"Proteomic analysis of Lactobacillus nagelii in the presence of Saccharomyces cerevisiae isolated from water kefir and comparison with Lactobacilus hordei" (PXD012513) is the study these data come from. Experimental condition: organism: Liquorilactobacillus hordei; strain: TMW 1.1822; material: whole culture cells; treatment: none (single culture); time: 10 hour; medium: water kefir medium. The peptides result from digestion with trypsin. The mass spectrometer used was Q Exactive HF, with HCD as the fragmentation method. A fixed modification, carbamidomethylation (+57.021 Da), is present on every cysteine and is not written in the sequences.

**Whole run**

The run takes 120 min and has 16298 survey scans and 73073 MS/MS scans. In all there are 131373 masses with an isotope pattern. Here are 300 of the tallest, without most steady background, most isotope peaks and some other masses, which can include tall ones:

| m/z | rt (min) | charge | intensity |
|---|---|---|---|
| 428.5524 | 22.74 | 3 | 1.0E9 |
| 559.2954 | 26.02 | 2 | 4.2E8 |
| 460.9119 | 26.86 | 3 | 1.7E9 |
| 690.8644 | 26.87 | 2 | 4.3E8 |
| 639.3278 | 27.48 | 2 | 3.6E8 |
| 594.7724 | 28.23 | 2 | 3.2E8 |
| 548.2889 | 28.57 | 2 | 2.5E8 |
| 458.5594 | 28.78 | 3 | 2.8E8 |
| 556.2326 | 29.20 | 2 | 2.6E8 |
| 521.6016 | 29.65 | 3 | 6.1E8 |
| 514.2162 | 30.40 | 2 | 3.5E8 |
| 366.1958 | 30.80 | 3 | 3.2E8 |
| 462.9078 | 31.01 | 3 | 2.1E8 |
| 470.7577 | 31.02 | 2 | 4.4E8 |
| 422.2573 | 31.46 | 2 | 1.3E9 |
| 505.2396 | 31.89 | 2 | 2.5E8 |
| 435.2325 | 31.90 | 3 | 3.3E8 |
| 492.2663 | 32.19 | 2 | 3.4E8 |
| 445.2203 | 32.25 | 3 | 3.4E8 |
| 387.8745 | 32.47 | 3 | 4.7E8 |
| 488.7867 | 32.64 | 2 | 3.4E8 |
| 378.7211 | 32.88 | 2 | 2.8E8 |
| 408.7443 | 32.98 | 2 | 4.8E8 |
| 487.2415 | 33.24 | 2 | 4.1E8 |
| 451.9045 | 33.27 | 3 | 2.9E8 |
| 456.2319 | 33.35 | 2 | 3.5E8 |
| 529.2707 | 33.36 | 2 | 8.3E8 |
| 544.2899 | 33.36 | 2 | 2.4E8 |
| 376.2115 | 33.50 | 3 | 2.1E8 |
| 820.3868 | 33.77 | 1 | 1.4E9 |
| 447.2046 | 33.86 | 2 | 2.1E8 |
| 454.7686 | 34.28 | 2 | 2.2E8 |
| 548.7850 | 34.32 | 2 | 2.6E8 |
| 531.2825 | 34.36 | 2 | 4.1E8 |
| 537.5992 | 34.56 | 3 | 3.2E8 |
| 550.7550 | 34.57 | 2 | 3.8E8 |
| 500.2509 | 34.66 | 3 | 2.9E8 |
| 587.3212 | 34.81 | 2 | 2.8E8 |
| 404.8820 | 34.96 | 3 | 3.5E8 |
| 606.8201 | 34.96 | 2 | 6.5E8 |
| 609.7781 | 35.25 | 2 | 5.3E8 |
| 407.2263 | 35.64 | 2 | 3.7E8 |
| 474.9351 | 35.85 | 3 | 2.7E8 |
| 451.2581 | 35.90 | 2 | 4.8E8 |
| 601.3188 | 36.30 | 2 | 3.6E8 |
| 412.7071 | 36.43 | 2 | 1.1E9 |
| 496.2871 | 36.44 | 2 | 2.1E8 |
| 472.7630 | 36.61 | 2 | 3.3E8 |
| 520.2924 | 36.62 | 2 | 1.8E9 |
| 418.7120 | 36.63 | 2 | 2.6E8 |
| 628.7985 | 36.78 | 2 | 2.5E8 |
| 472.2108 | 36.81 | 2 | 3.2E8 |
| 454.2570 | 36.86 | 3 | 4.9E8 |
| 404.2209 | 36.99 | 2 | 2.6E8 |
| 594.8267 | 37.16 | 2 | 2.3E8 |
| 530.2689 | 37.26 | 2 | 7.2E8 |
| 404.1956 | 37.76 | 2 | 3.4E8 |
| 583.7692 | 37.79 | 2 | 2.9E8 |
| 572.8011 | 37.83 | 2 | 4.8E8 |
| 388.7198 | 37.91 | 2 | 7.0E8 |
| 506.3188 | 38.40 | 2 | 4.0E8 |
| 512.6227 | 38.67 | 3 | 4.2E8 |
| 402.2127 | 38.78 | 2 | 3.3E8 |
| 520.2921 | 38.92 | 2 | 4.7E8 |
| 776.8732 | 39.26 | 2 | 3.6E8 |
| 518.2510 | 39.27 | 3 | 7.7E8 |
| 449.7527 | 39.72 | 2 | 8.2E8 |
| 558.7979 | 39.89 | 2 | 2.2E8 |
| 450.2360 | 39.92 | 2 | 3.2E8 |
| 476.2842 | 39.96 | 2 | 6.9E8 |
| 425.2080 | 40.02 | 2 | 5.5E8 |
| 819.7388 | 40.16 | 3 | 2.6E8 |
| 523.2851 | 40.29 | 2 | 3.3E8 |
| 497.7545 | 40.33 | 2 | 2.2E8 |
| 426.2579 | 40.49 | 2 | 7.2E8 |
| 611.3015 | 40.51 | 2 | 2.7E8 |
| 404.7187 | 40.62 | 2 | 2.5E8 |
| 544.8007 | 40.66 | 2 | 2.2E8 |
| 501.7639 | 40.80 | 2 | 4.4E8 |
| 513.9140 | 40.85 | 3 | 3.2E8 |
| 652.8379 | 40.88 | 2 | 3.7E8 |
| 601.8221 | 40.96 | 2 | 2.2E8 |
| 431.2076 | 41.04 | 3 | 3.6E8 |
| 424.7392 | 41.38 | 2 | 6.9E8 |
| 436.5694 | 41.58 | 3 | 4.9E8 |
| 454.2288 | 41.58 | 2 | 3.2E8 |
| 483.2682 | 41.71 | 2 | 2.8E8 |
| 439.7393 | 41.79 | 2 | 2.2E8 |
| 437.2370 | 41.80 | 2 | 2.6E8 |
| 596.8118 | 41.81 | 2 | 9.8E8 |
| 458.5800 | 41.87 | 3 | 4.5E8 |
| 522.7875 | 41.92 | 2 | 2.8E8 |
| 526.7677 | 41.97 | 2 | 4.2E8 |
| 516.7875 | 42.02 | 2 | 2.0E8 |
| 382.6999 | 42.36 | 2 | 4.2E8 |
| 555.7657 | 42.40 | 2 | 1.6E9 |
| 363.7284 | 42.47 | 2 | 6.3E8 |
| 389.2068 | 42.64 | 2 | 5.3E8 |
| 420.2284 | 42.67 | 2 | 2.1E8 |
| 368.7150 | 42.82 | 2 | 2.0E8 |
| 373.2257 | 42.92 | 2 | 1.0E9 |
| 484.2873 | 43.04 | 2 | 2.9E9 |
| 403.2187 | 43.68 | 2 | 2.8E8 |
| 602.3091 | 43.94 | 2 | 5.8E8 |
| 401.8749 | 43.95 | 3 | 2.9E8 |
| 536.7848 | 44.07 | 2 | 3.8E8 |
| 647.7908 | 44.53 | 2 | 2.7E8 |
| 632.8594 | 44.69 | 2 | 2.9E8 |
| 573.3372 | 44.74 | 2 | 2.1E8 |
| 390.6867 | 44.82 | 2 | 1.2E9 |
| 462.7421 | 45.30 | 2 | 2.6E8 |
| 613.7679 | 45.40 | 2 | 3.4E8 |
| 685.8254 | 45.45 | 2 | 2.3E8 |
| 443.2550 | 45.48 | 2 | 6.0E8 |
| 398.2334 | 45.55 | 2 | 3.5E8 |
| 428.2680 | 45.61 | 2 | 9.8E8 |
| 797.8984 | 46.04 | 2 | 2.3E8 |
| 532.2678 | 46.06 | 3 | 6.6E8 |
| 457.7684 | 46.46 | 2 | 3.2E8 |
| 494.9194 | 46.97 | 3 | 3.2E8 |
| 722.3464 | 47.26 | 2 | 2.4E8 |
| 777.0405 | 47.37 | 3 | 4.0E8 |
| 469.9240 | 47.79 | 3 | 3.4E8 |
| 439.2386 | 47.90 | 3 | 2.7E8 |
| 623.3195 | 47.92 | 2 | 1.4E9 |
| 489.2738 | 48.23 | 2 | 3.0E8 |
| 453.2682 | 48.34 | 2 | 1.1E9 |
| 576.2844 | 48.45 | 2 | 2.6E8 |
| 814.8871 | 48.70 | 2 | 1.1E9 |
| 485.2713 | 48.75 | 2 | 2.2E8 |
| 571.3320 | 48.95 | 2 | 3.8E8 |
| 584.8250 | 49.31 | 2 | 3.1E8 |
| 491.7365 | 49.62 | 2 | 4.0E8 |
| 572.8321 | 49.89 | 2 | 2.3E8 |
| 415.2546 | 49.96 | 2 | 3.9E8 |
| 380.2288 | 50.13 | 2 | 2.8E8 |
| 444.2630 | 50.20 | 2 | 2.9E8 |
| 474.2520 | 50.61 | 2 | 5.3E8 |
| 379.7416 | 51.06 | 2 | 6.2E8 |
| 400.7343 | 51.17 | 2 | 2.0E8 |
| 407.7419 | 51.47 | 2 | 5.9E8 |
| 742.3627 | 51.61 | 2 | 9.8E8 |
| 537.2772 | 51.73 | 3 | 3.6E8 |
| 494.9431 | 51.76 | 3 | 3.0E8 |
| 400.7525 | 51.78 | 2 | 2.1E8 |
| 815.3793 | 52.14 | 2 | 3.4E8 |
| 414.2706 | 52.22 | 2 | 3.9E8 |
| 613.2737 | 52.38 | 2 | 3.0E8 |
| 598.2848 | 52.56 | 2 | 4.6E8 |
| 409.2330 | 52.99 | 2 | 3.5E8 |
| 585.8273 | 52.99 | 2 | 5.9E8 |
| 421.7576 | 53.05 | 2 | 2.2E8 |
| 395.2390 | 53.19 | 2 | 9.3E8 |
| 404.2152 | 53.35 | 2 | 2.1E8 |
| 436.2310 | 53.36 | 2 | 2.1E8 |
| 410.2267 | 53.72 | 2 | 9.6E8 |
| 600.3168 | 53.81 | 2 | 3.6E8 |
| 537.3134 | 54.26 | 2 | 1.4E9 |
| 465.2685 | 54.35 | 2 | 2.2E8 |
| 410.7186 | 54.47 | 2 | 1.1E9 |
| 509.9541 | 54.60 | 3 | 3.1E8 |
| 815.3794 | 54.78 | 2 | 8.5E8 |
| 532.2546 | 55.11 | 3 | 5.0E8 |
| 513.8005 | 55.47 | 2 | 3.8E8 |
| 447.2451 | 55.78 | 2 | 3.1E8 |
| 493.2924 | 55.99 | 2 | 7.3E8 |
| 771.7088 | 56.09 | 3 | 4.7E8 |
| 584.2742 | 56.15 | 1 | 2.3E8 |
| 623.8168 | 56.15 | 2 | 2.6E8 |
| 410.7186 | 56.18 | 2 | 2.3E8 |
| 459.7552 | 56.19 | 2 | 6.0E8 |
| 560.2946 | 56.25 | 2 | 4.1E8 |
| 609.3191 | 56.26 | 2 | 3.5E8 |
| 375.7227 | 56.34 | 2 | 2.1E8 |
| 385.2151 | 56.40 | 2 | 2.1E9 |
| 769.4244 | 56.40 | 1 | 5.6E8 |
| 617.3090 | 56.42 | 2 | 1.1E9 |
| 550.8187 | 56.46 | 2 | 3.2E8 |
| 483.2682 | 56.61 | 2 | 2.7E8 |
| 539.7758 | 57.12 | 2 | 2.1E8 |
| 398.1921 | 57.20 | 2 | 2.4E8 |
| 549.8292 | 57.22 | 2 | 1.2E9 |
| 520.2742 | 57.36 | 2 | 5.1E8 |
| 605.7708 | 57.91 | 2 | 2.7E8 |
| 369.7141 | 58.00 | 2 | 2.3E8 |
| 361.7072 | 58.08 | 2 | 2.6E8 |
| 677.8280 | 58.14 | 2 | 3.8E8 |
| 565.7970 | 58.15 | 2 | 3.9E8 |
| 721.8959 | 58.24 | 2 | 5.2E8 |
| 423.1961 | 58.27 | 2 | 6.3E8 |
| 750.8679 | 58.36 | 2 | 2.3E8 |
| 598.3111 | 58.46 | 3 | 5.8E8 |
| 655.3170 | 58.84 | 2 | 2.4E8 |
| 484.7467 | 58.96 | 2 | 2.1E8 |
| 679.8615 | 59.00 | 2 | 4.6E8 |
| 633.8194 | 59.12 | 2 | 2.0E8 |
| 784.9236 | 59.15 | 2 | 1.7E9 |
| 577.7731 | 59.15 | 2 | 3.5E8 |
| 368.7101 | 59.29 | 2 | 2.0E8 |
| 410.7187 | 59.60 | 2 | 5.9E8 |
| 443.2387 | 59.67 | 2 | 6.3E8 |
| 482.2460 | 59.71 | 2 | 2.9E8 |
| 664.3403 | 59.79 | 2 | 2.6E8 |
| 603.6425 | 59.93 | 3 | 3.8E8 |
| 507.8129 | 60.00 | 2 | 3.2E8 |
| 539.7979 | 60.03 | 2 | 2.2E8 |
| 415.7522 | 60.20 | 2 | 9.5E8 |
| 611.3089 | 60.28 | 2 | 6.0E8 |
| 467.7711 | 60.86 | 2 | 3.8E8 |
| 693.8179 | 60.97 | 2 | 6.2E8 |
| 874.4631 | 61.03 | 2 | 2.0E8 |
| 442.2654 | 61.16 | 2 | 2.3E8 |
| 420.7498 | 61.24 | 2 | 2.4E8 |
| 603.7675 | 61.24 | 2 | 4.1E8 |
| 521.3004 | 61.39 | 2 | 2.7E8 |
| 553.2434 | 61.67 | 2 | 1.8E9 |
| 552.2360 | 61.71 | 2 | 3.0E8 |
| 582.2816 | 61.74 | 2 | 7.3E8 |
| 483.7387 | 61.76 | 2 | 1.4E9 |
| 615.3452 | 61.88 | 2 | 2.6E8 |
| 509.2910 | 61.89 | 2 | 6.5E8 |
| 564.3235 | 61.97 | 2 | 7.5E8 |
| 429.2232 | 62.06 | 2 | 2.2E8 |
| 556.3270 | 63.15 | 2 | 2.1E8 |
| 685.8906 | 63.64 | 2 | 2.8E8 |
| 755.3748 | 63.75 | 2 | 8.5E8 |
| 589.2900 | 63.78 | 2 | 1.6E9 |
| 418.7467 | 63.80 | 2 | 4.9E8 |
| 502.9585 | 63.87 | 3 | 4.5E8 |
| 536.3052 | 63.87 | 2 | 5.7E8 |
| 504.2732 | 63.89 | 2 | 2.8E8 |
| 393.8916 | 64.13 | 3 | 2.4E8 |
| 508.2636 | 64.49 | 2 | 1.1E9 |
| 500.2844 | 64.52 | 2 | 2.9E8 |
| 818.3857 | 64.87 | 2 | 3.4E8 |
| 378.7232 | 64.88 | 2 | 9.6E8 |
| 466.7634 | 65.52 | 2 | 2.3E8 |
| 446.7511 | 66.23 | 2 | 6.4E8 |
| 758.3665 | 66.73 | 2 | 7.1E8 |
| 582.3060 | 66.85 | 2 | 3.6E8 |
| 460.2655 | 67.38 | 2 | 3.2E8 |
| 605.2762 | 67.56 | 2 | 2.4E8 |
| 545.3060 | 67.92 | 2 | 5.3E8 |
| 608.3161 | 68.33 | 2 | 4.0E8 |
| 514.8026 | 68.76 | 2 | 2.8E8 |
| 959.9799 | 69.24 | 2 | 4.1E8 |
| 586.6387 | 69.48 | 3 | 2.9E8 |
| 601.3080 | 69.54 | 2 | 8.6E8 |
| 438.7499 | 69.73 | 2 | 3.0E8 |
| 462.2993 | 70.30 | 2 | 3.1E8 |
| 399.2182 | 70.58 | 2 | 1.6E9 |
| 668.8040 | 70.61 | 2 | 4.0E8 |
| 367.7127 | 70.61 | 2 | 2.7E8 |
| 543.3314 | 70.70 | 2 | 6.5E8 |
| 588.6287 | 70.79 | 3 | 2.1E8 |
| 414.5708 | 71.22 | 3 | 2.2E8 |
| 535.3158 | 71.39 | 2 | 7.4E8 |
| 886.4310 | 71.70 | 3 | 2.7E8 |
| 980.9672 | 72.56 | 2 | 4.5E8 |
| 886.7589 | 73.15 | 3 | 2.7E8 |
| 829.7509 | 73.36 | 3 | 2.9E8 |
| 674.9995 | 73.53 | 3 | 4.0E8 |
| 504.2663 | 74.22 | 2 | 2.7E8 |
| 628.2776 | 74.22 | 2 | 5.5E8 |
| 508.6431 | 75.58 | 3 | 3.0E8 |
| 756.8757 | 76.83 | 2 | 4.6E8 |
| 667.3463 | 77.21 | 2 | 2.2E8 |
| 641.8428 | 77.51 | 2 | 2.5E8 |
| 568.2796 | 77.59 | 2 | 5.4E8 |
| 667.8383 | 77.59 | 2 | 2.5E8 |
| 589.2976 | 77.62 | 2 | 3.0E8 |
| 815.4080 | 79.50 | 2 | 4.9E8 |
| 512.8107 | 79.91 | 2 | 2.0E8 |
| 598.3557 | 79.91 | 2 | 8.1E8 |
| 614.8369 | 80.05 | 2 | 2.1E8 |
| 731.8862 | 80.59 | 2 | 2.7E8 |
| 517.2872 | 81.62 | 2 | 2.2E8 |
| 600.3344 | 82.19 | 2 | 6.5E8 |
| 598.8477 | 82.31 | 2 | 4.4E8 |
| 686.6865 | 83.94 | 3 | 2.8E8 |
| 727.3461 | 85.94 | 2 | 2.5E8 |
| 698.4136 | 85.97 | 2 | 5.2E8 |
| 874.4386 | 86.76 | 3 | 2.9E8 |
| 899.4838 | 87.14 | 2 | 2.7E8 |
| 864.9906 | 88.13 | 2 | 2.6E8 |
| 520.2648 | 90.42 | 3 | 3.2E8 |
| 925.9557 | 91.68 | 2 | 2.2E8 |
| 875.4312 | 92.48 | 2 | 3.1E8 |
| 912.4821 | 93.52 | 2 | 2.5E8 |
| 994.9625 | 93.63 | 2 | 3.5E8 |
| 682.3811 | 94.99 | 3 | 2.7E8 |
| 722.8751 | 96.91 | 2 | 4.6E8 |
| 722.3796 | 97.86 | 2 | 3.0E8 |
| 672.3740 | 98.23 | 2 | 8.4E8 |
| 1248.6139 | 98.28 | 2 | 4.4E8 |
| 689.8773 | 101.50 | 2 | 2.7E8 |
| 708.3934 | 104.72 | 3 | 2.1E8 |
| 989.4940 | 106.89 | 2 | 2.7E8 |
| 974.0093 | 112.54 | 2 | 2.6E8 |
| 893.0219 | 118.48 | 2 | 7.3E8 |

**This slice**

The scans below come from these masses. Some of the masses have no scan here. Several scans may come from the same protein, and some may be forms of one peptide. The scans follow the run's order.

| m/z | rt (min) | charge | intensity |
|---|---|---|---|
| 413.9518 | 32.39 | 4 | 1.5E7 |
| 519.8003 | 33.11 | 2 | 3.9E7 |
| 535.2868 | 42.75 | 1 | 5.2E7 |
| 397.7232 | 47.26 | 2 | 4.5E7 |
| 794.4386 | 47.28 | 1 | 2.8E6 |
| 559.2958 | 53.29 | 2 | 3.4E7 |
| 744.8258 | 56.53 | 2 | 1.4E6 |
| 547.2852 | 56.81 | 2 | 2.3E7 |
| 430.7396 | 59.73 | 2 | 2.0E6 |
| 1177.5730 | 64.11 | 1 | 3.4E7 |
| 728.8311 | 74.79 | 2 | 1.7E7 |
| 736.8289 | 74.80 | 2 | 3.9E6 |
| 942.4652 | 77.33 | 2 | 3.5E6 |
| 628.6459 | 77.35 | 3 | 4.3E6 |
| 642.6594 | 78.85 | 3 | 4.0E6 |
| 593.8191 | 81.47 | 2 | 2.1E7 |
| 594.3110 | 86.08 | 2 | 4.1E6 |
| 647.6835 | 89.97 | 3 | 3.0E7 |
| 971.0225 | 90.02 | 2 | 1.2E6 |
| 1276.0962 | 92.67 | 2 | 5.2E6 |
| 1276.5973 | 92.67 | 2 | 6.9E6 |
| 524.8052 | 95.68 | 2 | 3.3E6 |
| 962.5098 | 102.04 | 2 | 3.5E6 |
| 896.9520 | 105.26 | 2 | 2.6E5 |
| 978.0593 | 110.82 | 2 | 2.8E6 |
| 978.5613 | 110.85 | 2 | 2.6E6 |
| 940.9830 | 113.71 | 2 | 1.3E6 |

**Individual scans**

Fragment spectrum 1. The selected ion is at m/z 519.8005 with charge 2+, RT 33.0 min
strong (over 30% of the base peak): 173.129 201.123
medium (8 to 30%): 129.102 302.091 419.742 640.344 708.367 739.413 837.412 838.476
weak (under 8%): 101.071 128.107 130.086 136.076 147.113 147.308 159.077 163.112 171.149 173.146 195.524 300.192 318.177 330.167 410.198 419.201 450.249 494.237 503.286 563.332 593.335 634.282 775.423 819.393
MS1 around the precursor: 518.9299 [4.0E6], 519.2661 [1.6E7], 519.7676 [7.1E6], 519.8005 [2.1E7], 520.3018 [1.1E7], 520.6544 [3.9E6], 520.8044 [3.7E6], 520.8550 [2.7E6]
Call: TVVVHNLEK
Posterior probability: 99%
Close rivals: none
From: Homoserine dehydrogenase (BSQ49_00345, A0A3Q8CRX6, Liquorilactobacillus hordei)
Fragment annotation:
m/z 147.113: y1 +K
m/z 503.286: y4 +NLE
m/z 640.344: y5 +H
m/z 739.413: y6 +V
m/z 838.476: y7 +V
m/z 419.742: y7++
m/z 201.123: b2 +TV
m/z 300.192: b3 +V
m/z 129.102: y1-H2O
m/z 130.086: y1-NH3
m/z 173.129: a2
m/z 450.249: internal VVHN
m/z 494.237: internal HNLE
Further peaks fit a co-eluting peptide: SIEDFKNGK, charge 2, m/z 519.27; its peaks: y3 318.177, b3 330.167, y6 708.367, y7 837.412

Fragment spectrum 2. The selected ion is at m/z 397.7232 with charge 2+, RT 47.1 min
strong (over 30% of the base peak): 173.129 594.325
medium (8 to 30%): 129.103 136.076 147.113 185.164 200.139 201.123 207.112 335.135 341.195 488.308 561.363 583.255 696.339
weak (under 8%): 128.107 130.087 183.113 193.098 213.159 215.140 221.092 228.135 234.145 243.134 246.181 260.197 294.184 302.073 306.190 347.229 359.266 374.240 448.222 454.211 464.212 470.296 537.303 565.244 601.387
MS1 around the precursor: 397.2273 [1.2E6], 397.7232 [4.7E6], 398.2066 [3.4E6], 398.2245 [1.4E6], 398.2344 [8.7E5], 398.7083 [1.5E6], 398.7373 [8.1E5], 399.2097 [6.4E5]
Call: SLGYNIK
Posterior probability: 99%
Close rivals: none
From: Homoserine dehydrogenase (BSQ49_00345, A0A3Q8CRX6, Liquorilactobacillus hordei)
Fragment annotation:
m/z 147.113: y1 +K
m/z 260.197: y2 +I
m/z 374.240: y3 +N
m/z 537.303: y4 +Y
m/z 594.325: y5 +G
m/z 201.123: b2 +SL
m/z 129.103: y1-H2O
m/z 130.087: y1-NH3
m/z 183.113: b2-H2O
m/z 173.129: a2
m/z 193.098: internal GY-CO
m/z 200.139: internal NI-CO
m/z 221.092: internal GY
m/z 228.135: internal NI
m/z 335.135: internal GYN
m/z 448.222: internal LGYN
m/z 136.076: imm Y

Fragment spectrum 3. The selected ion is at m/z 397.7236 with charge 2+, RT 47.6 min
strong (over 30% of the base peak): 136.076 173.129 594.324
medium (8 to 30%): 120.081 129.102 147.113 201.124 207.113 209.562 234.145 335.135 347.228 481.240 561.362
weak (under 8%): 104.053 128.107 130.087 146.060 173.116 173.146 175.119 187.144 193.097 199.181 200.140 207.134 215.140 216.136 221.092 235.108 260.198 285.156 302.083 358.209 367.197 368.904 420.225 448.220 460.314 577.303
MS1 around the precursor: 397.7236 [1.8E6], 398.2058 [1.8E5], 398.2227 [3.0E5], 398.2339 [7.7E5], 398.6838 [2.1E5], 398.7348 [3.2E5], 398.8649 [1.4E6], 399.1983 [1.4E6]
The same precursor as scan 2. Recurring here: that scan's b2, y1, y2 and y5.
Call: SLGYNIK
Posterior probability: 75%
Close rivals: anything else, probability 25%
From: Homoserine dehydrogenase (BSQ49_00345, A0A3Q8CRX6, Liquorilactobacillus hordei), if the peptide is right
Fragment annotation:
m/z 147.113: y1 +K
m/z 260.198: y2 +I
m/z 594.324: y5 +GYN
m/z 201.124: b2 +SL
m/z 129.102: y1-H2O
m/z 130.087: y1-NH3
m/z 577.303: y5-NH3
m/z 173.129: a2
m/z 193.097: internal GY-CO
m/z 221.092: internal GY
m/z 335.135: internal GYN
m/z 448.220: internal LGYN
m/z 136.076: imm Y

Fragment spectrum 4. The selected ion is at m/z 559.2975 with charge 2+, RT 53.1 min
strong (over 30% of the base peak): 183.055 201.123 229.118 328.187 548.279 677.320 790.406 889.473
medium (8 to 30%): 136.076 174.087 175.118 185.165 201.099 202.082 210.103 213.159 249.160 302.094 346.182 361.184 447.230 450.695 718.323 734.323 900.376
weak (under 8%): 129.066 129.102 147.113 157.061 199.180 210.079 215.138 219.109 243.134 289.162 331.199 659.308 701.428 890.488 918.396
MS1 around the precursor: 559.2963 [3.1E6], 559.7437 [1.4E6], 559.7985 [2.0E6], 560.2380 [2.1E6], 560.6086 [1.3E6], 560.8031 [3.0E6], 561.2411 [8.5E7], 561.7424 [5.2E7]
Call: DIVLETTGNR
Posterior probability: 99%
Close rivals: none
From: Homoserine dehydrogenase (BSQ49_00345, A0A3Q8CRX6, Liquorilactobacillus hordei)
Fragment annotation:
m/z 175.118: y1 +R
m/z 289.162: y2 +N
m/z 346.182: y3 +G
m/z 447.230: y4 +T
m/z 548.279: y5 +T
m/z 677.320: y6 +E
m/z 790.406: y7 +L
m/z 889.473: y8 +V
m/z 229.118: b2 +DI
m/z 328.187: b3 +V
m/z 659.308: y6-H2O
m/z 201.123: a2
m/z 185.165: internal IV-CO
m/z 213.159: internal IV
m/z 215.138: internal LE-CO
m/z 243.134: internal LE

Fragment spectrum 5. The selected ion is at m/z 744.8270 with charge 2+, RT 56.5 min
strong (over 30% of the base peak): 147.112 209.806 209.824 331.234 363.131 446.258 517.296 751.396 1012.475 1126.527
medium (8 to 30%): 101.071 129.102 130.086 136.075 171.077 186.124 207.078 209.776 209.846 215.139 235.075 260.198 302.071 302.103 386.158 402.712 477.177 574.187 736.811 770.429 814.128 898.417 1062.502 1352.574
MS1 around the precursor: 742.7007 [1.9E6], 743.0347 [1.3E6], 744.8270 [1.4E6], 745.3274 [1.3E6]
Call: M(ox)SQNNM(ox)SFADALK
Posterior probability: 99%
Close rivals: none
From: Homoserine dehydrogenase (BSQ49_00345, A0A3Q8CRX6, Liquorilactobacillus hordei)
Fragment annotation:
m/z 147.112: y1 +K
m/z 260.198: y2 +L
m/z 331.234: y3 +A
m/z 446.258: y4 +D
m/z 517.296: y5 +A
m/z 751.396: y7 +SF
m/z 1012.475: y9 +NM(ox)
m/z 1126.527: y10 +N
m/z 235.075: b2 +M(ox)S
m/z 363.131: b3 +Q
m/z 477.177: b4 +N
m/z 129.102: y1-H2O
m/z 130.086: y1-NH3
m/z 171.077: b2-CH4SO
m/z 574.187: b5-NH3
m/z 207.078: a2
m/z 101.071: imm Q

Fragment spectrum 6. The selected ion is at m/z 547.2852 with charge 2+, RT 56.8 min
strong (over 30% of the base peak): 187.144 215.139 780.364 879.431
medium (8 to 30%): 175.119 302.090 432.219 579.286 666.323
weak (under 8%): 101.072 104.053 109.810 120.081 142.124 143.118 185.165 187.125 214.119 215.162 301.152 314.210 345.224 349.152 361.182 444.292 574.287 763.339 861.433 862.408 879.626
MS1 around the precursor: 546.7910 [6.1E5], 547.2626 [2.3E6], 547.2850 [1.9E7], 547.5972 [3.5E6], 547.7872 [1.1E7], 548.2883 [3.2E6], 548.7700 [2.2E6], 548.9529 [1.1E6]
Call: TIVNSFAADR
Posterior probability: 99%
Close rivals: none
From: Homoserine dehydrogenase (BSQ49_00345, A0A3Q8CRX6, Liquorilactobacillus hordei)
Fragment annotation:
m/z 175.119: y1 +R
m/z 361.182: y3 +AD
m/z 432.219: y4 +A
m/z 579.286: y5 +F
m/z 666.323: y6 +S
m/z 780.364: y7 +N
m/z 879.431: y8 +V
m/z 215.139: b2 +TI
m/z 314.210: b3 +V
m/z 763.339: y7-NH3
m/z 861.433: y8-H2O
m/z 862.408: y8-NH3
m/z 187.144: a2
m/z 214.119: internal VN
m/z 301.152: internal VNS
m/z 349.152: internal NSF
m/z 120.081: imm F

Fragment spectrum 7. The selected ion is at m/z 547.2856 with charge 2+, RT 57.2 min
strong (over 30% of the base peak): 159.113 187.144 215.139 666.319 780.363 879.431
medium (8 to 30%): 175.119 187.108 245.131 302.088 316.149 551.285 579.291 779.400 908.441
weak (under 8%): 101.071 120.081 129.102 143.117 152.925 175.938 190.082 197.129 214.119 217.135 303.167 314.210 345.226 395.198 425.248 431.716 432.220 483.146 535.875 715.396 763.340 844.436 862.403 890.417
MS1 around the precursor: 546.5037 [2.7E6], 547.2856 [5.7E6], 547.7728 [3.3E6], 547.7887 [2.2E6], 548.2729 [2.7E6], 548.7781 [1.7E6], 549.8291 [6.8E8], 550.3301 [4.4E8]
The same precursor as scan 6 and at about the same time. Shared peaks include that scan's b2, b3, y1, y4, y5, y6, y7 and y8.
Call: TIVNSFAADR
Posterior probability: 99%
Close rivals: none
From: Homoserine dehydrogenase (BSQ49_00345, A0A3Q8CRX6, Liquorilactobacillus hordei)
Fragment annotation:
m/z 175.119: y1 +R
m/z 432.220: y4 +AAD
m/z 579.291: y5 +F
m/z 666.319: y6 +S
m/z 780.363: y7 +N
m/z 879.431: y8 +V
m/z 215.139: b2 +TI
m/z 314.210: b3 +V
m/z 763.340: y7-NH3
m/z 862.403: y8-NH3
m/z 197.129: b2-H2O
m/z 187.144: a2
m/z 214.119: internal VN
m/z 120.081: imm F

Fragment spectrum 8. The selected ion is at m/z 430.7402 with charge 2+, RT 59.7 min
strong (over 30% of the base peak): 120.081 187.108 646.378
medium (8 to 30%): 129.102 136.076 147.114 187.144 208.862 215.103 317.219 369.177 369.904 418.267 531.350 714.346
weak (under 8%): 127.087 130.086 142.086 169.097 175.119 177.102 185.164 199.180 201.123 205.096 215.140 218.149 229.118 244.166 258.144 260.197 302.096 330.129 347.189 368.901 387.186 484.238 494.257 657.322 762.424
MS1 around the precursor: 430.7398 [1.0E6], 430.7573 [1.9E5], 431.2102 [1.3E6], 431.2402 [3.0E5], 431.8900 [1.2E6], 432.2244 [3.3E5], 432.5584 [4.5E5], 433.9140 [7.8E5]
Call: DVDLTGIK
Posterior probability: 99%
Close rivals: none
From: Homoserine dehydrogenase (BSQ49_00345, A0A3Q8CRX6, Liquorilactobacillus hordei)
Fragment annotation:
m/z 147.114: y1 +K
m/z 260.197: y2 +I
m/z 317.219: y3 +G
m/z 418.267: y4 +T
m/z 531.350: y5 +L
m/z 646.378: y6 +D
m/z 215.103: b2 +DV
m/z 330.129: b3 +D
m/z 129.102: y1-H2O
m/z 130.086: y1-NH3
m/z 201.123: y4-NH3++
m/z 187.108: a2
m/z 187.144: internal LT-CO
m/z 215.140: internal LT
m/z 229.118: internal DL
m/z 387.186: internal DLTG

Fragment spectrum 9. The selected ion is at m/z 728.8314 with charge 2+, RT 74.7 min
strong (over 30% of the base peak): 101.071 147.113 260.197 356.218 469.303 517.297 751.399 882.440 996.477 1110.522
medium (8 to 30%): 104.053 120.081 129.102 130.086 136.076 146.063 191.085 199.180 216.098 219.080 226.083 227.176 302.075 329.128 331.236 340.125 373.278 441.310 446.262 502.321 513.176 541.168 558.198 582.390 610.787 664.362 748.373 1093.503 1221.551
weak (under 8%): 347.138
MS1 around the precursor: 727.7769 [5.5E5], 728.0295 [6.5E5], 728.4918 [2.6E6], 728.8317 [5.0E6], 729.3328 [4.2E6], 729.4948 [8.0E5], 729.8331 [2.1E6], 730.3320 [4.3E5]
Relative to scan 5, this peptide measures about 31.99 Da lighter. Recurring here: that scan's y1, y2, y3, y4, y5 and y7.
Call: MSQNNMSFADALK
Posterior probability: 99%
Close rivals: none
From: Homoserine dehydrogenase (BSQ49_00345, A0A3Q8CRX6, Liquorilactobacillus hordei)
Fragment annotation:
m/z 147.113: y1 +K
m/z 260.197: y2 +L
m/z 331.236: y3 +A
m/z 446.262: y4 +D
m/z 517.297: y5 +A
m/z 664.362: y6 +F
m/z 751.399: y7 +S
m/z 882.440: y8 +M
m/z 996.477: y9 +N
m/z 1110.522: y10 +N
m/z 219.080: b2 +MS
m/z 347.138: b3 +Q
m/z 129.102: y1-H2O
m/z 130.086: y1-NH3
m/z 1093.503: y10-NH3
m/z 1221.551: y11-NH3
m/z 610.787: y11-H2O++
m/z 329.128: b3-H2O
m/z 558.198: b5-NH3
m/z 191.085: a2
m/z 216.098: internal SQ
m/z 101.071: imm Q
m/z 104.053: imm M
m/z 120.081: imm F

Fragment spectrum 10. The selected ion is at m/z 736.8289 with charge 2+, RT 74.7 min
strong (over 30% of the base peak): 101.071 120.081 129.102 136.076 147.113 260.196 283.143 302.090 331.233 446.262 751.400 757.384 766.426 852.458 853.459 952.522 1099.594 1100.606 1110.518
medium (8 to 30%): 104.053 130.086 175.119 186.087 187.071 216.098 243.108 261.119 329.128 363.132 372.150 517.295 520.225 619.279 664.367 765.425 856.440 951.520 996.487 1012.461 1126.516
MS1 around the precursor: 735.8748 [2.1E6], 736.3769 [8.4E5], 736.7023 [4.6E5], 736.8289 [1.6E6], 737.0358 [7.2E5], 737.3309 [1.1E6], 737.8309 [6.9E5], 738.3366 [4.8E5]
Compared with scan 5, the neutral mass is about 16.00 Da lighter. The peaks in common include that scan's y1, y2, y3, y4, y5, y7, y9 and y10.
Call: MSQNNM(ox)SFADALK
Posterior probability: 85%
Close rivals: M(ox)SQNNMSFADALK, probability 15%
From: Homoserine dehydrogenase (BSQ49_00345, A0A3Q8CRX6, Liquorilactobacillus hordei)
Fragment annotation (first sequence):
m/z 147.113: y1 +K
m/z 260.196: y2 +L
m/z 331.233: y3 +A
m/z 446.262: y4 +D
m/z 517.295: y5 +A
m/z 664.367: y6 +F
m/z 751.400: y7 +S
m/z 1012.461: y9 +NM(ox)
m/z 1126.516: y10 +N
m/z 129.102: y1-H2O
m/z 130.086: y1-NH3
m/z 619.279: y11-NH3++
m/z 329.128: b3-H2O
m/z 101.071: imm Q
m/z 104.053: imm M
m/z 120.081: imm F
Further peaks fit a co-eluting peptide: ADGQFVSGGSILYR, charge 2, m/z 735.37; its peaks: y1 175.119, b2 187.071, b4 372.150, y7 765.425, y8 852.458, y9 951.520

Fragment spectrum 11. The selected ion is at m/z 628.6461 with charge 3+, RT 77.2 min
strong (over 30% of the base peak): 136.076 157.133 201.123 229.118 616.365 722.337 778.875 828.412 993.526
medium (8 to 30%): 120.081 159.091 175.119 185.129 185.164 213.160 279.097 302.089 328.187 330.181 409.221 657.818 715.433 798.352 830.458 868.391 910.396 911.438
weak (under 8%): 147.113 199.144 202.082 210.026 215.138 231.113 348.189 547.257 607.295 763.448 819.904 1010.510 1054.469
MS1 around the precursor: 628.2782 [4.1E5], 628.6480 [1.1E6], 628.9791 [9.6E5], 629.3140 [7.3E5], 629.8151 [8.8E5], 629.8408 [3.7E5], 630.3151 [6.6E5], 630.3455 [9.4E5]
Compared with scan 4, the neutral mass is about 766.34 Da heavier. The peaks in common include that scan's b2, b3 and y1.
Call: DIVLETTGNRFNDFSR
Posterior probability: 90%
Close rivals: none
From: Homoserine dehydrogenase (BSQ49_00345, A0A3Q8CRX6, Liquorilactobacillus hordei)
Fragment annotation:
m/z 175.119: y1 +R
m/z 409.221: y3 +FS
m/z 607.295: y10++
m/z 657.818: y11++ +T
m/z 722.337: y12++ +E
m/z 778.875: y13++ +L
m/z 828.412: y14++ +V
m/z 229.118: b2 +DI
m/z 328.187: b3 +V
m/z 819.904: y14-NH3++
m/z 201.123: a2
m/z 185.164: internal IV-CO
m/z 213.160: internal IV
m/z 120.081: imm F

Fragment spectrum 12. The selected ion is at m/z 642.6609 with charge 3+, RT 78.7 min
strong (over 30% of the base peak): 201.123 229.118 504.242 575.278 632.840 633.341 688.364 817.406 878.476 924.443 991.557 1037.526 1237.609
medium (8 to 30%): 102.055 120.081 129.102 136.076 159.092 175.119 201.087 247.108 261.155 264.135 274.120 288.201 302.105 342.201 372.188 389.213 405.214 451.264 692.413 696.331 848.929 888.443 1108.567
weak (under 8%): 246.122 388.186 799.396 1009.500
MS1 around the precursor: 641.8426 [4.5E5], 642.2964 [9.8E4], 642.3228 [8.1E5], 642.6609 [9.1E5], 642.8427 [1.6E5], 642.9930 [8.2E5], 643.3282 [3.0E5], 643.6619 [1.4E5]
Call: DLIATHGSELAELADQNK at M+1
Posterior probability: 99%
Close rivals: none
From: Homoserine dehydrogenase (BSQ49_00345, A0A3Q8CRX6, Liquorilactobacillus hordei)
Fragment annotation:
m/z 261.155: y2 +NK
m/z 389.213: y3 +Q
m/z 504.242: y4 +D
m/z 575.278: y5 +A
m/z 688.364: y6 +L
m/z 817.406: y7 +E
m/z 888.443: y8 +A
m/z 848.929: y16++
m/z 229.118: b2 +DL
m/z 342.201: b3 +I
m/z 924.443: b9
m/z 1037.526: b10 +L
m/z 1108.567: b11 +A
m/z 1237.609: b12 +E
m/z 129.102: y1-H2O
m/z 372.188: y3-NH3
m/z 799.396: y7-H2O
m/z 633.341: b6-H2O
m/z 201.123: a2
m/z 201.087: internal AE
m/z 102.055: imm E

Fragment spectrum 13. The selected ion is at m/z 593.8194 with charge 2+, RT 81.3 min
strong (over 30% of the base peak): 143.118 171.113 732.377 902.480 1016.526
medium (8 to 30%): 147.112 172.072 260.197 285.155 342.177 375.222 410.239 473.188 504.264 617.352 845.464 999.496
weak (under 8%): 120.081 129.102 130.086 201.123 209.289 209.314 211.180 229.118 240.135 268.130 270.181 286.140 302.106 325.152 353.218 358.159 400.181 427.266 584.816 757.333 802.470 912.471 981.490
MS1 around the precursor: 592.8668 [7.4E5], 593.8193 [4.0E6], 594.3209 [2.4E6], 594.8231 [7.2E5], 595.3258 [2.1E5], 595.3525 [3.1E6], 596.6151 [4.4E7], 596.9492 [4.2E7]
Call: GINGIDLEDIK
Posterior probability: 99%
Close rivals: none
From: Homoserine dehydrogenase (BSQ49_00345, A0A3Q8CRX6, Liquorilactobacillus hordei)
Fragment annotation:
m/z 147.112: y1 +K
m/z 260.197: y2 +I
m/z 375.222: y3 +D
m/z 504.264: y4 +E
m/z 617.352: y5 +L
m/z 732.377: y6 +D
m/z 845.464: y7 +I
m/z 902.480: y8 +G
m/z 1016.526: y9 +N
m/z 171.113: b2 +GI
m/z 285.155: b3 +N
m/z 342.177: b4 +G
m/z 129.102: y1-H2O
m/z 130.086: y1-NH3
m/z 999.496: y9-NH3
m/z 268.130: b3-NH3
m/z 325.152: b4-NH3
m/z 143.118: a2
m/z 584.816: parent-H2O++
m/z 172.072: internal NG
m/z 201.123: internal ID-CO
m/z 229.118: internal ID
m/z 286.140: internal GID
m/z 358.159: internal DLE
m/z 400.181: internal NGID
m/z 473.188: internal DLED

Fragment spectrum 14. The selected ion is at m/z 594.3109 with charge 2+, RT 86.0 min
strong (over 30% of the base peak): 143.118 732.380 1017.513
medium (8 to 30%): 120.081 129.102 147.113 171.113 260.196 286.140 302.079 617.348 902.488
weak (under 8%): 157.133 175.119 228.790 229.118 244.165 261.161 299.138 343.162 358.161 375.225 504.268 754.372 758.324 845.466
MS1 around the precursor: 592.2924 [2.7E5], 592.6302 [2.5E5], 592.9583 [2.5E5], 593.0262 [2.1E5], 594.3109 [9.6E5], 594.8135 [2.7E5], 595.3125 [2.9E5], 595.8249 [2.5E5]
Against scan 13, the neutral mass is about 0.98 Da heavier. The peaks in common include scan 13's y1, y2, y3, y4, y5, y6, y7 and y8. Moved by the same mass: that scan's b3 to 286.140, b4 to 343.162, y9 to 1017.513.
Call: GIN(deam)GIDLEDIK
Posterior probability: 99%
Close rivals: none
From: Homoserine dehydrogenase (BSQ49_00345, A0A3Q8CRX6, Liquorilactobacillus hordei)
Fragment annotation:
m/z 147.113: y1 +K
m/z 260.196: y2 +I
m/z 375.225: y3 +D
m/z 504.268: y4 +E
m/z 617.348: y5 +L
m/z 732.380: y6 +D
m/z 845.466: y7 +I
m/z 902.488: y8 +G
m/z 1017.513: y9 +N(deam)
m/z 171.113: b2 +GI
m/z 286.140: b3 +N(deam)
m/z 343.162: b4 +G
m/z 129.102: y1-H2O
m/z 143.118: a2
m/z 229.118: internal IN(deam)
m/z 358.161: internal DLE

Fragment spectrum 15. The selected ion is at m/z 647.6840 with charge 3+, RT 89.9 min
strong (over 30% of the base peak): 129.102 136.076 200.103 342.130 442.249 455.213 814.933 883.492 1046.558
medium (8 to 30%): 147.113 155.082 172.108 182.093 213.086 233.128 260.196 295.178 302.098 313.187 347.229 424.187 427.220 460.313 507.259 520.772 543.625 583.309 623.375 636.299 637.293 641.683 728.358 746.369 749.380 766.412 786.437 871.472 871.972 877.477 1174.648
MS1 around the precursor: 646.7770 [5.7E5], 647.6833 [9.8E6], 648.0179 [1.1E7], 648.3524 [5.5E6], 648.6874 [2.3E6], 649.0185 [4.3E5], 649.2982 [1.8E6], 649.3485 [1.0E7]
Call: QALPDEIKYPYYISLK
Posterior probability: 99%
Close rivals: none
From: Homoserine dehydrogenase (BSQ49_00345, A0A3Q8CRX6, Liquorilactobacillus hordei)
Fragment annotation:
m/z 147.113: y1 +K
m/z 260.196: y2 +L
m/z 347.229: y3 +S
m/z 460.313: y4 +I
m/z 623.375: y5 +Y
m/z 786.437: y6 +Y
m/z 883.492: y7 +P
m/z 442.249: y7++
m/z 1046.558: y8 +Y
m/z 1174.648: y9 +K
m/z 766.412: y12++ +DEI
m/z 814.933: y13++ +P
m/z 543.625: y13+++
m/z 871.472: y14++ +L
m/z 200.103: b2 +QA
m/z 313.187: b3 +L
m/z 129.102: y1-H2O
m/z 182.093: b2-H2O
m/z 295.178: b3-H2O
m/z 507.259: b5-H2O
m/z 636.299: b6-H2O
m/z 749.380: b7-H2O
m/z 877.477: b8-H2O
m/z 520.772: b9-H2O++
m/z 172.108: a2
m/z 641.683: parent-H2O+++
m/z 213.086: internal PD
m/z 342.130: internal PDE
m/z 424.187: internal YPY
m/z 455.213: internal LPDE
m/z 583.309: internal PDEIK
m/z 746.369: internal PDEIKY
m/z 136.076: imm Y
m/z 871.972: y14++ iso1

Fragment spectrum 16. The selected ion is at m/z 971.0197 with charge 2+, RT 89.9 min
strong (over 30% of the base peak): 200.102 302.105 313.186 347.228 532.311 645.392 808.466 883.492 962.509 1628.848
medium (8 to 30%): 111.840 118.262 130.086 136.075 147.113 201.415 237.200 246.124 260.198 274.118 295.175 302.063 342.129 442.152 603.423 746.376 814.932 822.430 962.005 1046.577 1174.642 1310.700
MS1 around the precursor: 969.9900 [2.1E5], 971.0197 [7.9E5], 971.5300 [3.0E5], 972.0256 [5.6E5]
The same neutral mass as scan 15, in a different charge state and at about the same time. The peaks in common include scan 15's b3, y1, y2, y3, y7, y8, y9 and y13++.
Call: QALPDEIKYPYYISLK
Posterior probability: 99%
Close rivals: none
From: Homoserine dehydrogenase (BSQ49_00345, A0A3Q8CRX6, Liquorilactobacillus hordei)
Fragment annotation:
m/z 147.113: y1 +K
m/z 260.198: y2 +L
m/z 347.228: y3 +S
m/z 883.492: y7
m/z 1046.577: y8 +Y
m/z 1174.642: y9 +K
m/z 1628.848: y13
m/z 814.932: y13++
m/z 200.102: b2 +QA
m/z 313.186: b3 +L
m/z 130.086: y1-NH3
m/z 295.175: b3-H2O
m/z 962.005: parent-H2O++
m/z 962.509: parent-NH3++
m/z 342.129: internal PDE
m/z 746.376: internal PDEIKY
m/z 136.075: imm Y

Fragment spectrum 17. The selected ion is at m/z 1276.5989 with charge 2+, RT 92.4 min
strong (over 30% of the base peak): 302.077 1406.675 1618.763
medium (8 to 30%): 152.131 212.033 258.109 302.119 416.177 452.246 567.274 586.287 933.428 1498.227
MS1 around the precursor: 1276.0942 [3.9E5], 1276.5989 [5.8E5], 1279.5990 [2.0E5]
Call: SAQELGFAEPDPTNDIEGIDAAYK at M+1
Posterior probability: 90%
Close rivals: none
From: Homoserine dehydrogenase (BSQ49_00345, A0A3Q8CRX6, Liquorilactobacillus hordei)
Fragment annotation:
m/z 452.246: y4
m/z 567.274: y5 +D
m/z 1406.675: y13
m/z 1618.763: y15 +PD
m/z 416.177: b4
m/z 586.287: b6 +LG
m/z 933.428: b9 +FAE
m/z 258.109: internal QE

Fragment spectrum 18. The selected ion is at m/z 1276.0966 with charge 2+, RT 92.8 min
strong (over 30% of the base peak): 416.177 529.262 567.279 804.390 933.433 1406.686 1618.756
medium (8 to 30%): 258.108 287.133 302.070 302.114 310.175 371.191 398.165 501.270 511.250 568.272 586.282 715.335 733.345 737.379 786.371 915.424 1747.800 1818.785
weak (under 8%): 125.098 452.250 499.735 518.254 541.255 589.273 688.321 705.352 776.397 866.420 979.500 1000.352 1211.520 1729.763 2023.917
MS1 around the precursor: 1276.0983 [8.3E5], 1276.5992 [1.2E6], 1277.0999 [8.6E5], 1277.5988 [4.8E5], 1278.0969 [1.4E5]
Call: SAQELGFAEPDPTNDIEGIDAAYK
Posterior probability: 99%
Close rivals: none
From: Homoserine dehydrogenase (BSQ49_00345, A0A3Q8CRX6, Liquorilactobacillus hordei)
Fragment annotation:
m/z 310.175: y2 +YK
m/z 452.250: y4 +AA
m/z 567.279: y5 +D
m/z 737.379: y7 +GI
m/z 866.420: y8 +E
m/z 979.500: y9 +I
m/z 1406.686: y13
m/z 1618.756: y15 +PD
m/z 1747.800: y16 +E
m/z 287.133: b3 +SAQ
m/z 416.177: b4 +E
m/z 529.262: b5 +L
m/z 586.282: b6 +G
m/z 733.345: b7 +F
m/z 804.390: b8 +A
m/z 933.433: b9 +E
m/z 1729.763: y16-H2O
m/z 398.165: b4-H2O
m/z 511.250: b5-H2O
m/z 568.272: b6-H2O
m/z 715.335: b7-H2O
m/z 786.371: b8-H2O
m/z 915.424: b9-H2O
m/z 501.270: a5
m/z 705.352: a7
m/z 776.397: a8
m/z 258.108: internal QE
m/z 371.191: internal QEL

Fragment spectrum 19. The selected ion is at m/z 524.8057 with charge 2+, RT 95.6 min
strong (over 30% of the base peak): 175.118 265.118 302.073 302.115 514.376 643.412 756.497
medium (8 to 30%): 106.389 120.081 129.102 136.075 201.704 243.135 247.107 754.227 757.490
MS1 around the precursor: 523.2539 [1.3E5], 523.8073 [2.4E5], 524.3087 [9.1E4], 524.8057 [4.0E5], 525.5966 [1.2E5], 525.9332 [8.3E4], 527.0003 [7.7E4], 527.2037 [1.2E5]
Call: EYIELLLR
Posterior probability: 90%
Close rivals: none
From: Homoserine dehydrogenase (BSQ49_00345, A0A3Q8CRX6, Liquorilactobacillus hordei)
Fragment annotation:
m/z 175.118: y1 +R
m/z 514.376: y4 +LLL
m/z 643.412: y5 +E
m/z 756.497: y6 +I
m/z 265.118: a2
m/z 243.135: internal IE
m/z 136.075: imm Y

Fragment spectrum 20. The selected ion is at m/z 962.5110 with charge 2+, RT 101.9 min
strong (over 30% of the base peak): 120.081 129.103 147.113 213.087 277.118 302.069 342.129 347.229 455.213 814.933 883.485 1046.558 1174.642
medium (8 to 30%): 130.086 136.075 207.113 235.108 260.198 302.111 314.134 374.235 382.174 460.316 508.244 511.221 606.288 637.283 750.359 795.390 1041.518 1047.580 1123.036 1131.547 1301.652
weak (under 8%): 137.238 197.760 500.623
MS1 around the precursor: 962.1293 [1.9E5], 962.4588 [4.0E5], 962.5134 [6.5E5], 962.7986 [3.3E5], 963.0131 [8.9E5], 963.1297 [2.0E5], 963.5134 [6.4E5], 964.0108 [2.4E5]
Compared with scan 16, the neutral mass is about 17.02 Da lighter. Recurring here: scan 16's y1, y2, y3, y7, y8, y9 and y13++.
Call: (pyro)-QALPDEIKYPYYISLK
Posterior probability: 99%
Close rivals: none
From: Homoserine dehydrogenase (BSQ49_00345, A0A3Q8CRX6, Liquorilactobacillus hordei)
Fragment annotation:
m/z 147.113: y1 +K
m/z 260.198: y2 +L
m/z 347.229: y3 +S
m/z 460.316: y4 +I
m/z 883.485: y7 +PYY
m/z 1046.558: y8 +Y
m/z 1174.642: y9 +K
m/z 814.933: y13++
m/z 508.244: b5
m/z 637.283: b6 +E
m/z 750.359: b7 +I
m/z 1041.518: b9 +KY
m/z 1301.652: b11 +PY
m/z 129.103: y1-H2O
m/z 130.086: y1-NH3
m/z 213.087: internal PD
m/z 342.129: internal PDE
m/z 455.213: internal LPDE
m/z 136.075: imm Y

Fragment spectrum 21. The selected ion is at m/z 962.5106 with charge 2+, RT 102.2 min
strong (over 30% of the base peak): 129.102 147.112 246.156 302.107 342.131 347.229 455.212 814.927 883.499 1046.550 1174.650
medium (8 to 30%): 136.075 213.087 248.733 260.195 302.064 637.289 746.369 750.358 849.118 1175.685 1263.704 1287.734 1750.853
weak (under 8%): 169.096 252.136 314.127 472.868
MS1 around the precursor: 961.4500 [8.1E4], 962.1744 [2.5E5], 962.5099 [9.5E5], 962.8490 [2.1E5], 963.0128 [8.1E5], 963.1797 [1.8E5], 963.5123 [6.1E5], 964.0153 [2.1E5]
Same precursor as scan 20 and at about the same time. Recurring here: that scan's b7, y1, y2, y3, y7, y8, y9 and y13++.
Call: (pyro)-QALPDEIKYPYYISLK
Posterior probability: 99%
Close rivals: none
From: Homoserine dehydrogenase (BSQ49_00345, A0A3Q8CRX6, Liquorilactobacillus hordei)
Fragment annotation:
m/z 147.112: y1 +K
m/z 260.195: y2 +L
m/z 347.229: y3 +S
m/z 883.499: y7
m/z 1046.550: y8 +Y
m/z 1174.650: y9 +K
m/z 1287.734: y10 +I
m/z 814.927: y13++ +PDE
m/z 637.289: b6
m/z 750.358: b7 +I
m/z 129.102: y1-H2O
m/z 213.087: internal PD
m/z 342.131: internal PDE
m/z 455.212: internal LPDE
m/z 746.369: internal PDEIKY
m/z 136.075: imm Y

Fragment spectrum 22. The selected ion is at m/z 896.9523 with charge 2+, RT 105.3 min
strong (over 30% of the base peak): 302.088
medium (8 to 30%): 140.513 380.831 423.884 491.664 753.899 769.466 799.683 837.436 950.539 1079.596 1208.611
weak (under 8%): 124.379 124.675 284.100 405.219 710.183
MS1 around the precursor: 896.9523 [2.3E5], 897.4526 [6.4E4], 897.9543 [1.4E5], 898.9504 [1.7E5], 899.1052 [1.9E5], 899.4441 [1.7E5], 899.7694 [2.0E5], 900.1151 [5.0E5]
Call: EIDNLEEIEVIASYR
Posterior probability: 60%
Close rivals: anything else, probability 40%
From: Homoserine dehydrogenase (BSQ49_00345, A0A3Q8CRX6, Liquorilactobacillus hordei), if the peptide is right
Fragment annotation:
m/z 837.436: y7
m/z 950.539: y8 +I
m/z 1208.611: y10 +EE

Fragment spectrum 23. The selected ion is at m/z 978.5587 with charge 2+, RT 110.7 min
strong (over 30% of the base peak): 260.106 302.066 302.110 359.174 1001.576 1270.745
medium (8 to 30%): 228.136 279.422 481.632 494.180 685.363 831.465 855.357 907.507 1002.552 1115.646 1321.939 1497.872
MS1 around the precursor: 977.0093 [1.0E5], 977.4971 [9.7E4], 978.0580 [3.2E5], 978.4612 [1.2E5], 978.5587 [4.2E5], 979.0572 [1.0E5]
Call: MQVVNIGVLGLGTVGSGVVR at M+1
Posterior probability: 90%
Close rivals: none
From: Homoserine dehydrogenase (BSQ49_00345, A0A3Q8CRX6, Liquorilactobacillus hordei)
Fragment annotation:
m/z 831.465: y9
m/z 1001.576: y11 +GL
m/z 1270.745: y14 +GVL
m/z 1497.872: y16 +NI
m/z 260.106: b2 +MQ
m/z 359.174: b3 +V
m/z 685.363: b6 +VNI

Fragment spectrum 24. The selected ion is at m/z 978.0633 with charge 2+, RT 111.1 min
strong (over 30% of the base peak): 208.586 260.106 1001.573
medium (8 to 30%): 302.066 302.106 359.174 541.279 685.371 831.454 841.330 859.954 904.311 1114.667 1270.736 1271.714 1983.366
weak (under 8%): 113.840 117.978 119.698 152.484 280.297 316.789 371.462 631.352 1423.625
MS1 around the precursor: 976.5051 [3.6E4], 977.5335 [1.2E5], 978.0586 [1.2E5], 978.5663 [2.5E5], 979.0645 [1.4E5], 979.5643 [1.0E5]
Call: MQVVNIGVLGLGTVGSGVVR
Posterior probability: 90%
Close rivals: none
From: Homoserine dehydrogenase (BSQ49_00345, A0A3Q8CRX6, Liquorilactobacillus hordei)
Fragment annotation:
m/z 1001.573: y11
m/z 1114.667: y12 +L
m/z 1270.736: y14 +GV
m/z 260.106: b2 +MQ
m/z 359.174: b3 +V
m/z 685.371: b6 +VNI

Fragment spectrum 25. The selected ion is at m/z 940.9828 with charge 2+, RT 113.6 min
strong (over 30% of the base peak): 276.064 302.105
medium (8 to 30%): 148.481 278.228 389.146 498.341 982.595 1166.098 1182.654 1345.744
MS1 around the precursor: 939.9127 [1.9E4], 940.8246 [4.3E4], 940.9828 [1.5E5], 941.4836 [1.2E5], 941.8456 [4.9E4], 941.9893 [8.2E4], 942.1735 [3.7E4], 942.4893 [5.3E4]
Call: CDLFYEASVAGGIPILR
Posterior probability: 90%
Close rivals: none
From: Homoserine dehydrogenase (BSQ49_00345, A0A3Q8CRX6, Liquorilactobacillus hordei)
Fragment annotation:
m/z 498.341: y4
m/z 982.595: y10
m/z 1345.744: y13 +YEA
m/z 276.064: b2 +CD
m/z 389.146: b3 +L

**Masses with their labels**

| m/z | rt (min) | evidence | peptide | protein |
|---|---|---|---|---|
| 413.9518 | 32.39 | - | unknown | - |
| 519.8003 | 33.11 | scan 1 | TVVVHNLEK | Homoserine dehydrogenase (A0A3Q8CRX6) |
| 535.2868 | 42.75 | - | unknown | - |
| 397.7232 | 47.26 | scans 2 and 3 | SLGYNIK | Homoserine dehydrogenase (A0A3Q8CRX6) |
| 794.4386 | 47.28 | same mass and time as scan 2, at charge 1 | SLGYNIK | Homoserine dehydrogenase (A0A3Q8CRX6) |
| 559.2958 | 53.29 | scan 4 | DIVLETTGNR | Homoserine dehydrogenase (A0A3Q8CRX6) |
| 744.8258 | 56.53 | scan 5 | M(ox)SQNNM(ox)SFADALK | Homoserine dehydrogenase (A0A3Q8CRX6) |
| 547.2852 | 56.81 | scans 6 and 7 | TIVNSFAADR | Homoserine dehydrogenase (A0A3Q8CRX6) |
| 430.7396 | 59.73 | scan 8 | DVDLTGIK | Homoserine dehydrogenase (A0A3Q8CRX6) |
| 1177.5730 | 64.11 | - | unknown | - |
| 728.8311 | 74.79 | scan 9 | MSQNNMSFADALK | Homoserine dehydrogenase (A0A3Q8CRX6) |
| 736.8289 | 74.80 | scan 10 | MSQNNM(ox)SFADALK (site uncertain) | Homoserine dehydrogenase (A0A3Q8CRX6) |
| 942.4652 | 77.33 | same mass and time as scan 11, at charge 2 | DIVLETTGNRFNDFSR | Homoserine dehydrogenase (A0A3Q8CRX6) |
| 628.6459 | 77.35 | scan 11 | DIVLETTGNRFNDFSR | Homoserine dehydrogenase (A0A3Q8CRX6) |
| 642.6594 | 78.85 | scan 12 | DLIATHGSELAELADQNK at M+1 | Homoserine dehydrogenase (A0A3Q8CRX6) |
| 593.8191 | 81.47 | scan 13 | GINGIDLEDIK | Homoserine dehydrogenase (A0A3Q8CRX6) |
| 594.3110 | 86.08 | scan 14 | GIN(deam)GIDLEDIK | Homoserine dehydrogenase (A0A3Q8CRX6) |
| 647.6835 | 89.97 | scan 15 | QALPDEIKYPYYISLK | Homoserine dehydrogenase (A0A3Q8CRX6) |
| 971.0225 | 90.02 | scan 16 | QALPDEIKYPYYISLK | Homoserine dehydrogenase (A0A3Q8CRX6) |
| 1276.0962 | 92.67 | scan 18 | SAQELGFAEPDPTNDIEGIDAAYK | Homoserine dehydrogenase (A0A3Q8CRX6) |
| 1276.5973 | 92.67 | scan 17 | SAQELGFAEPDPTNDIEGIDAAYK at M+1 | Homoserine dehydrogenase (A0A3Q8CRX6) |
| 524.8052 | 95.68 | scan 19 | EYIELLLR | Homoserine dehydrogenase (A0A3Q8CRX6) |
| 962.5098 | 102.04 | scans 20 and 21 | (pyro)-QALPDEIKYPYYISLK | Homoserine dehydrogenase (A0A3Q8CRX6) |
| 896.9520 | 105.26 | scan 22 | EIDNLEEIEVIASYR (uncertain) | Homoserine dehydrogenase (A0A3Q8CRX6), if the peptide is right |
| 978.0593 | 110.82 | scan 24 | MQVVNIGVLGLGTVGSGVVR | Homoserine dehydrogenase (A0A3Q8CRX6) |
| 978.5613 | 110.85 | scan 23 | MQVVNIGVLGLGTVGSGVVR at M+1 | Homoserine dehydrogenase (A0A3Q8CRX6) |
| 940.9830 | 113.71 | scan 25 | CDLFYEASVAGGIPILR | Homoserine dehydrogenase (A0A3Q8CRX6) |

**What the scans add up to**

- Scans 1, 2, 4, 5, 6, 7, 8, 9, 10, 11, 12, 13, 14, 15, 16, 17, 18, 19, 20, 21, 23, 24 and 25: 14 peptides of Homoserine dehydrogenase (BSQ49_00345, A0A3Q8CRX6, Liquorilactobacillus hordei). These scans cover residues 1-20, 41-49, 52-59, 88-95, 106-150, 169-205, 227-237, 241-247, 320-335 and 339-354 of its 427 residues. Scans 3 and 22 may belong here too.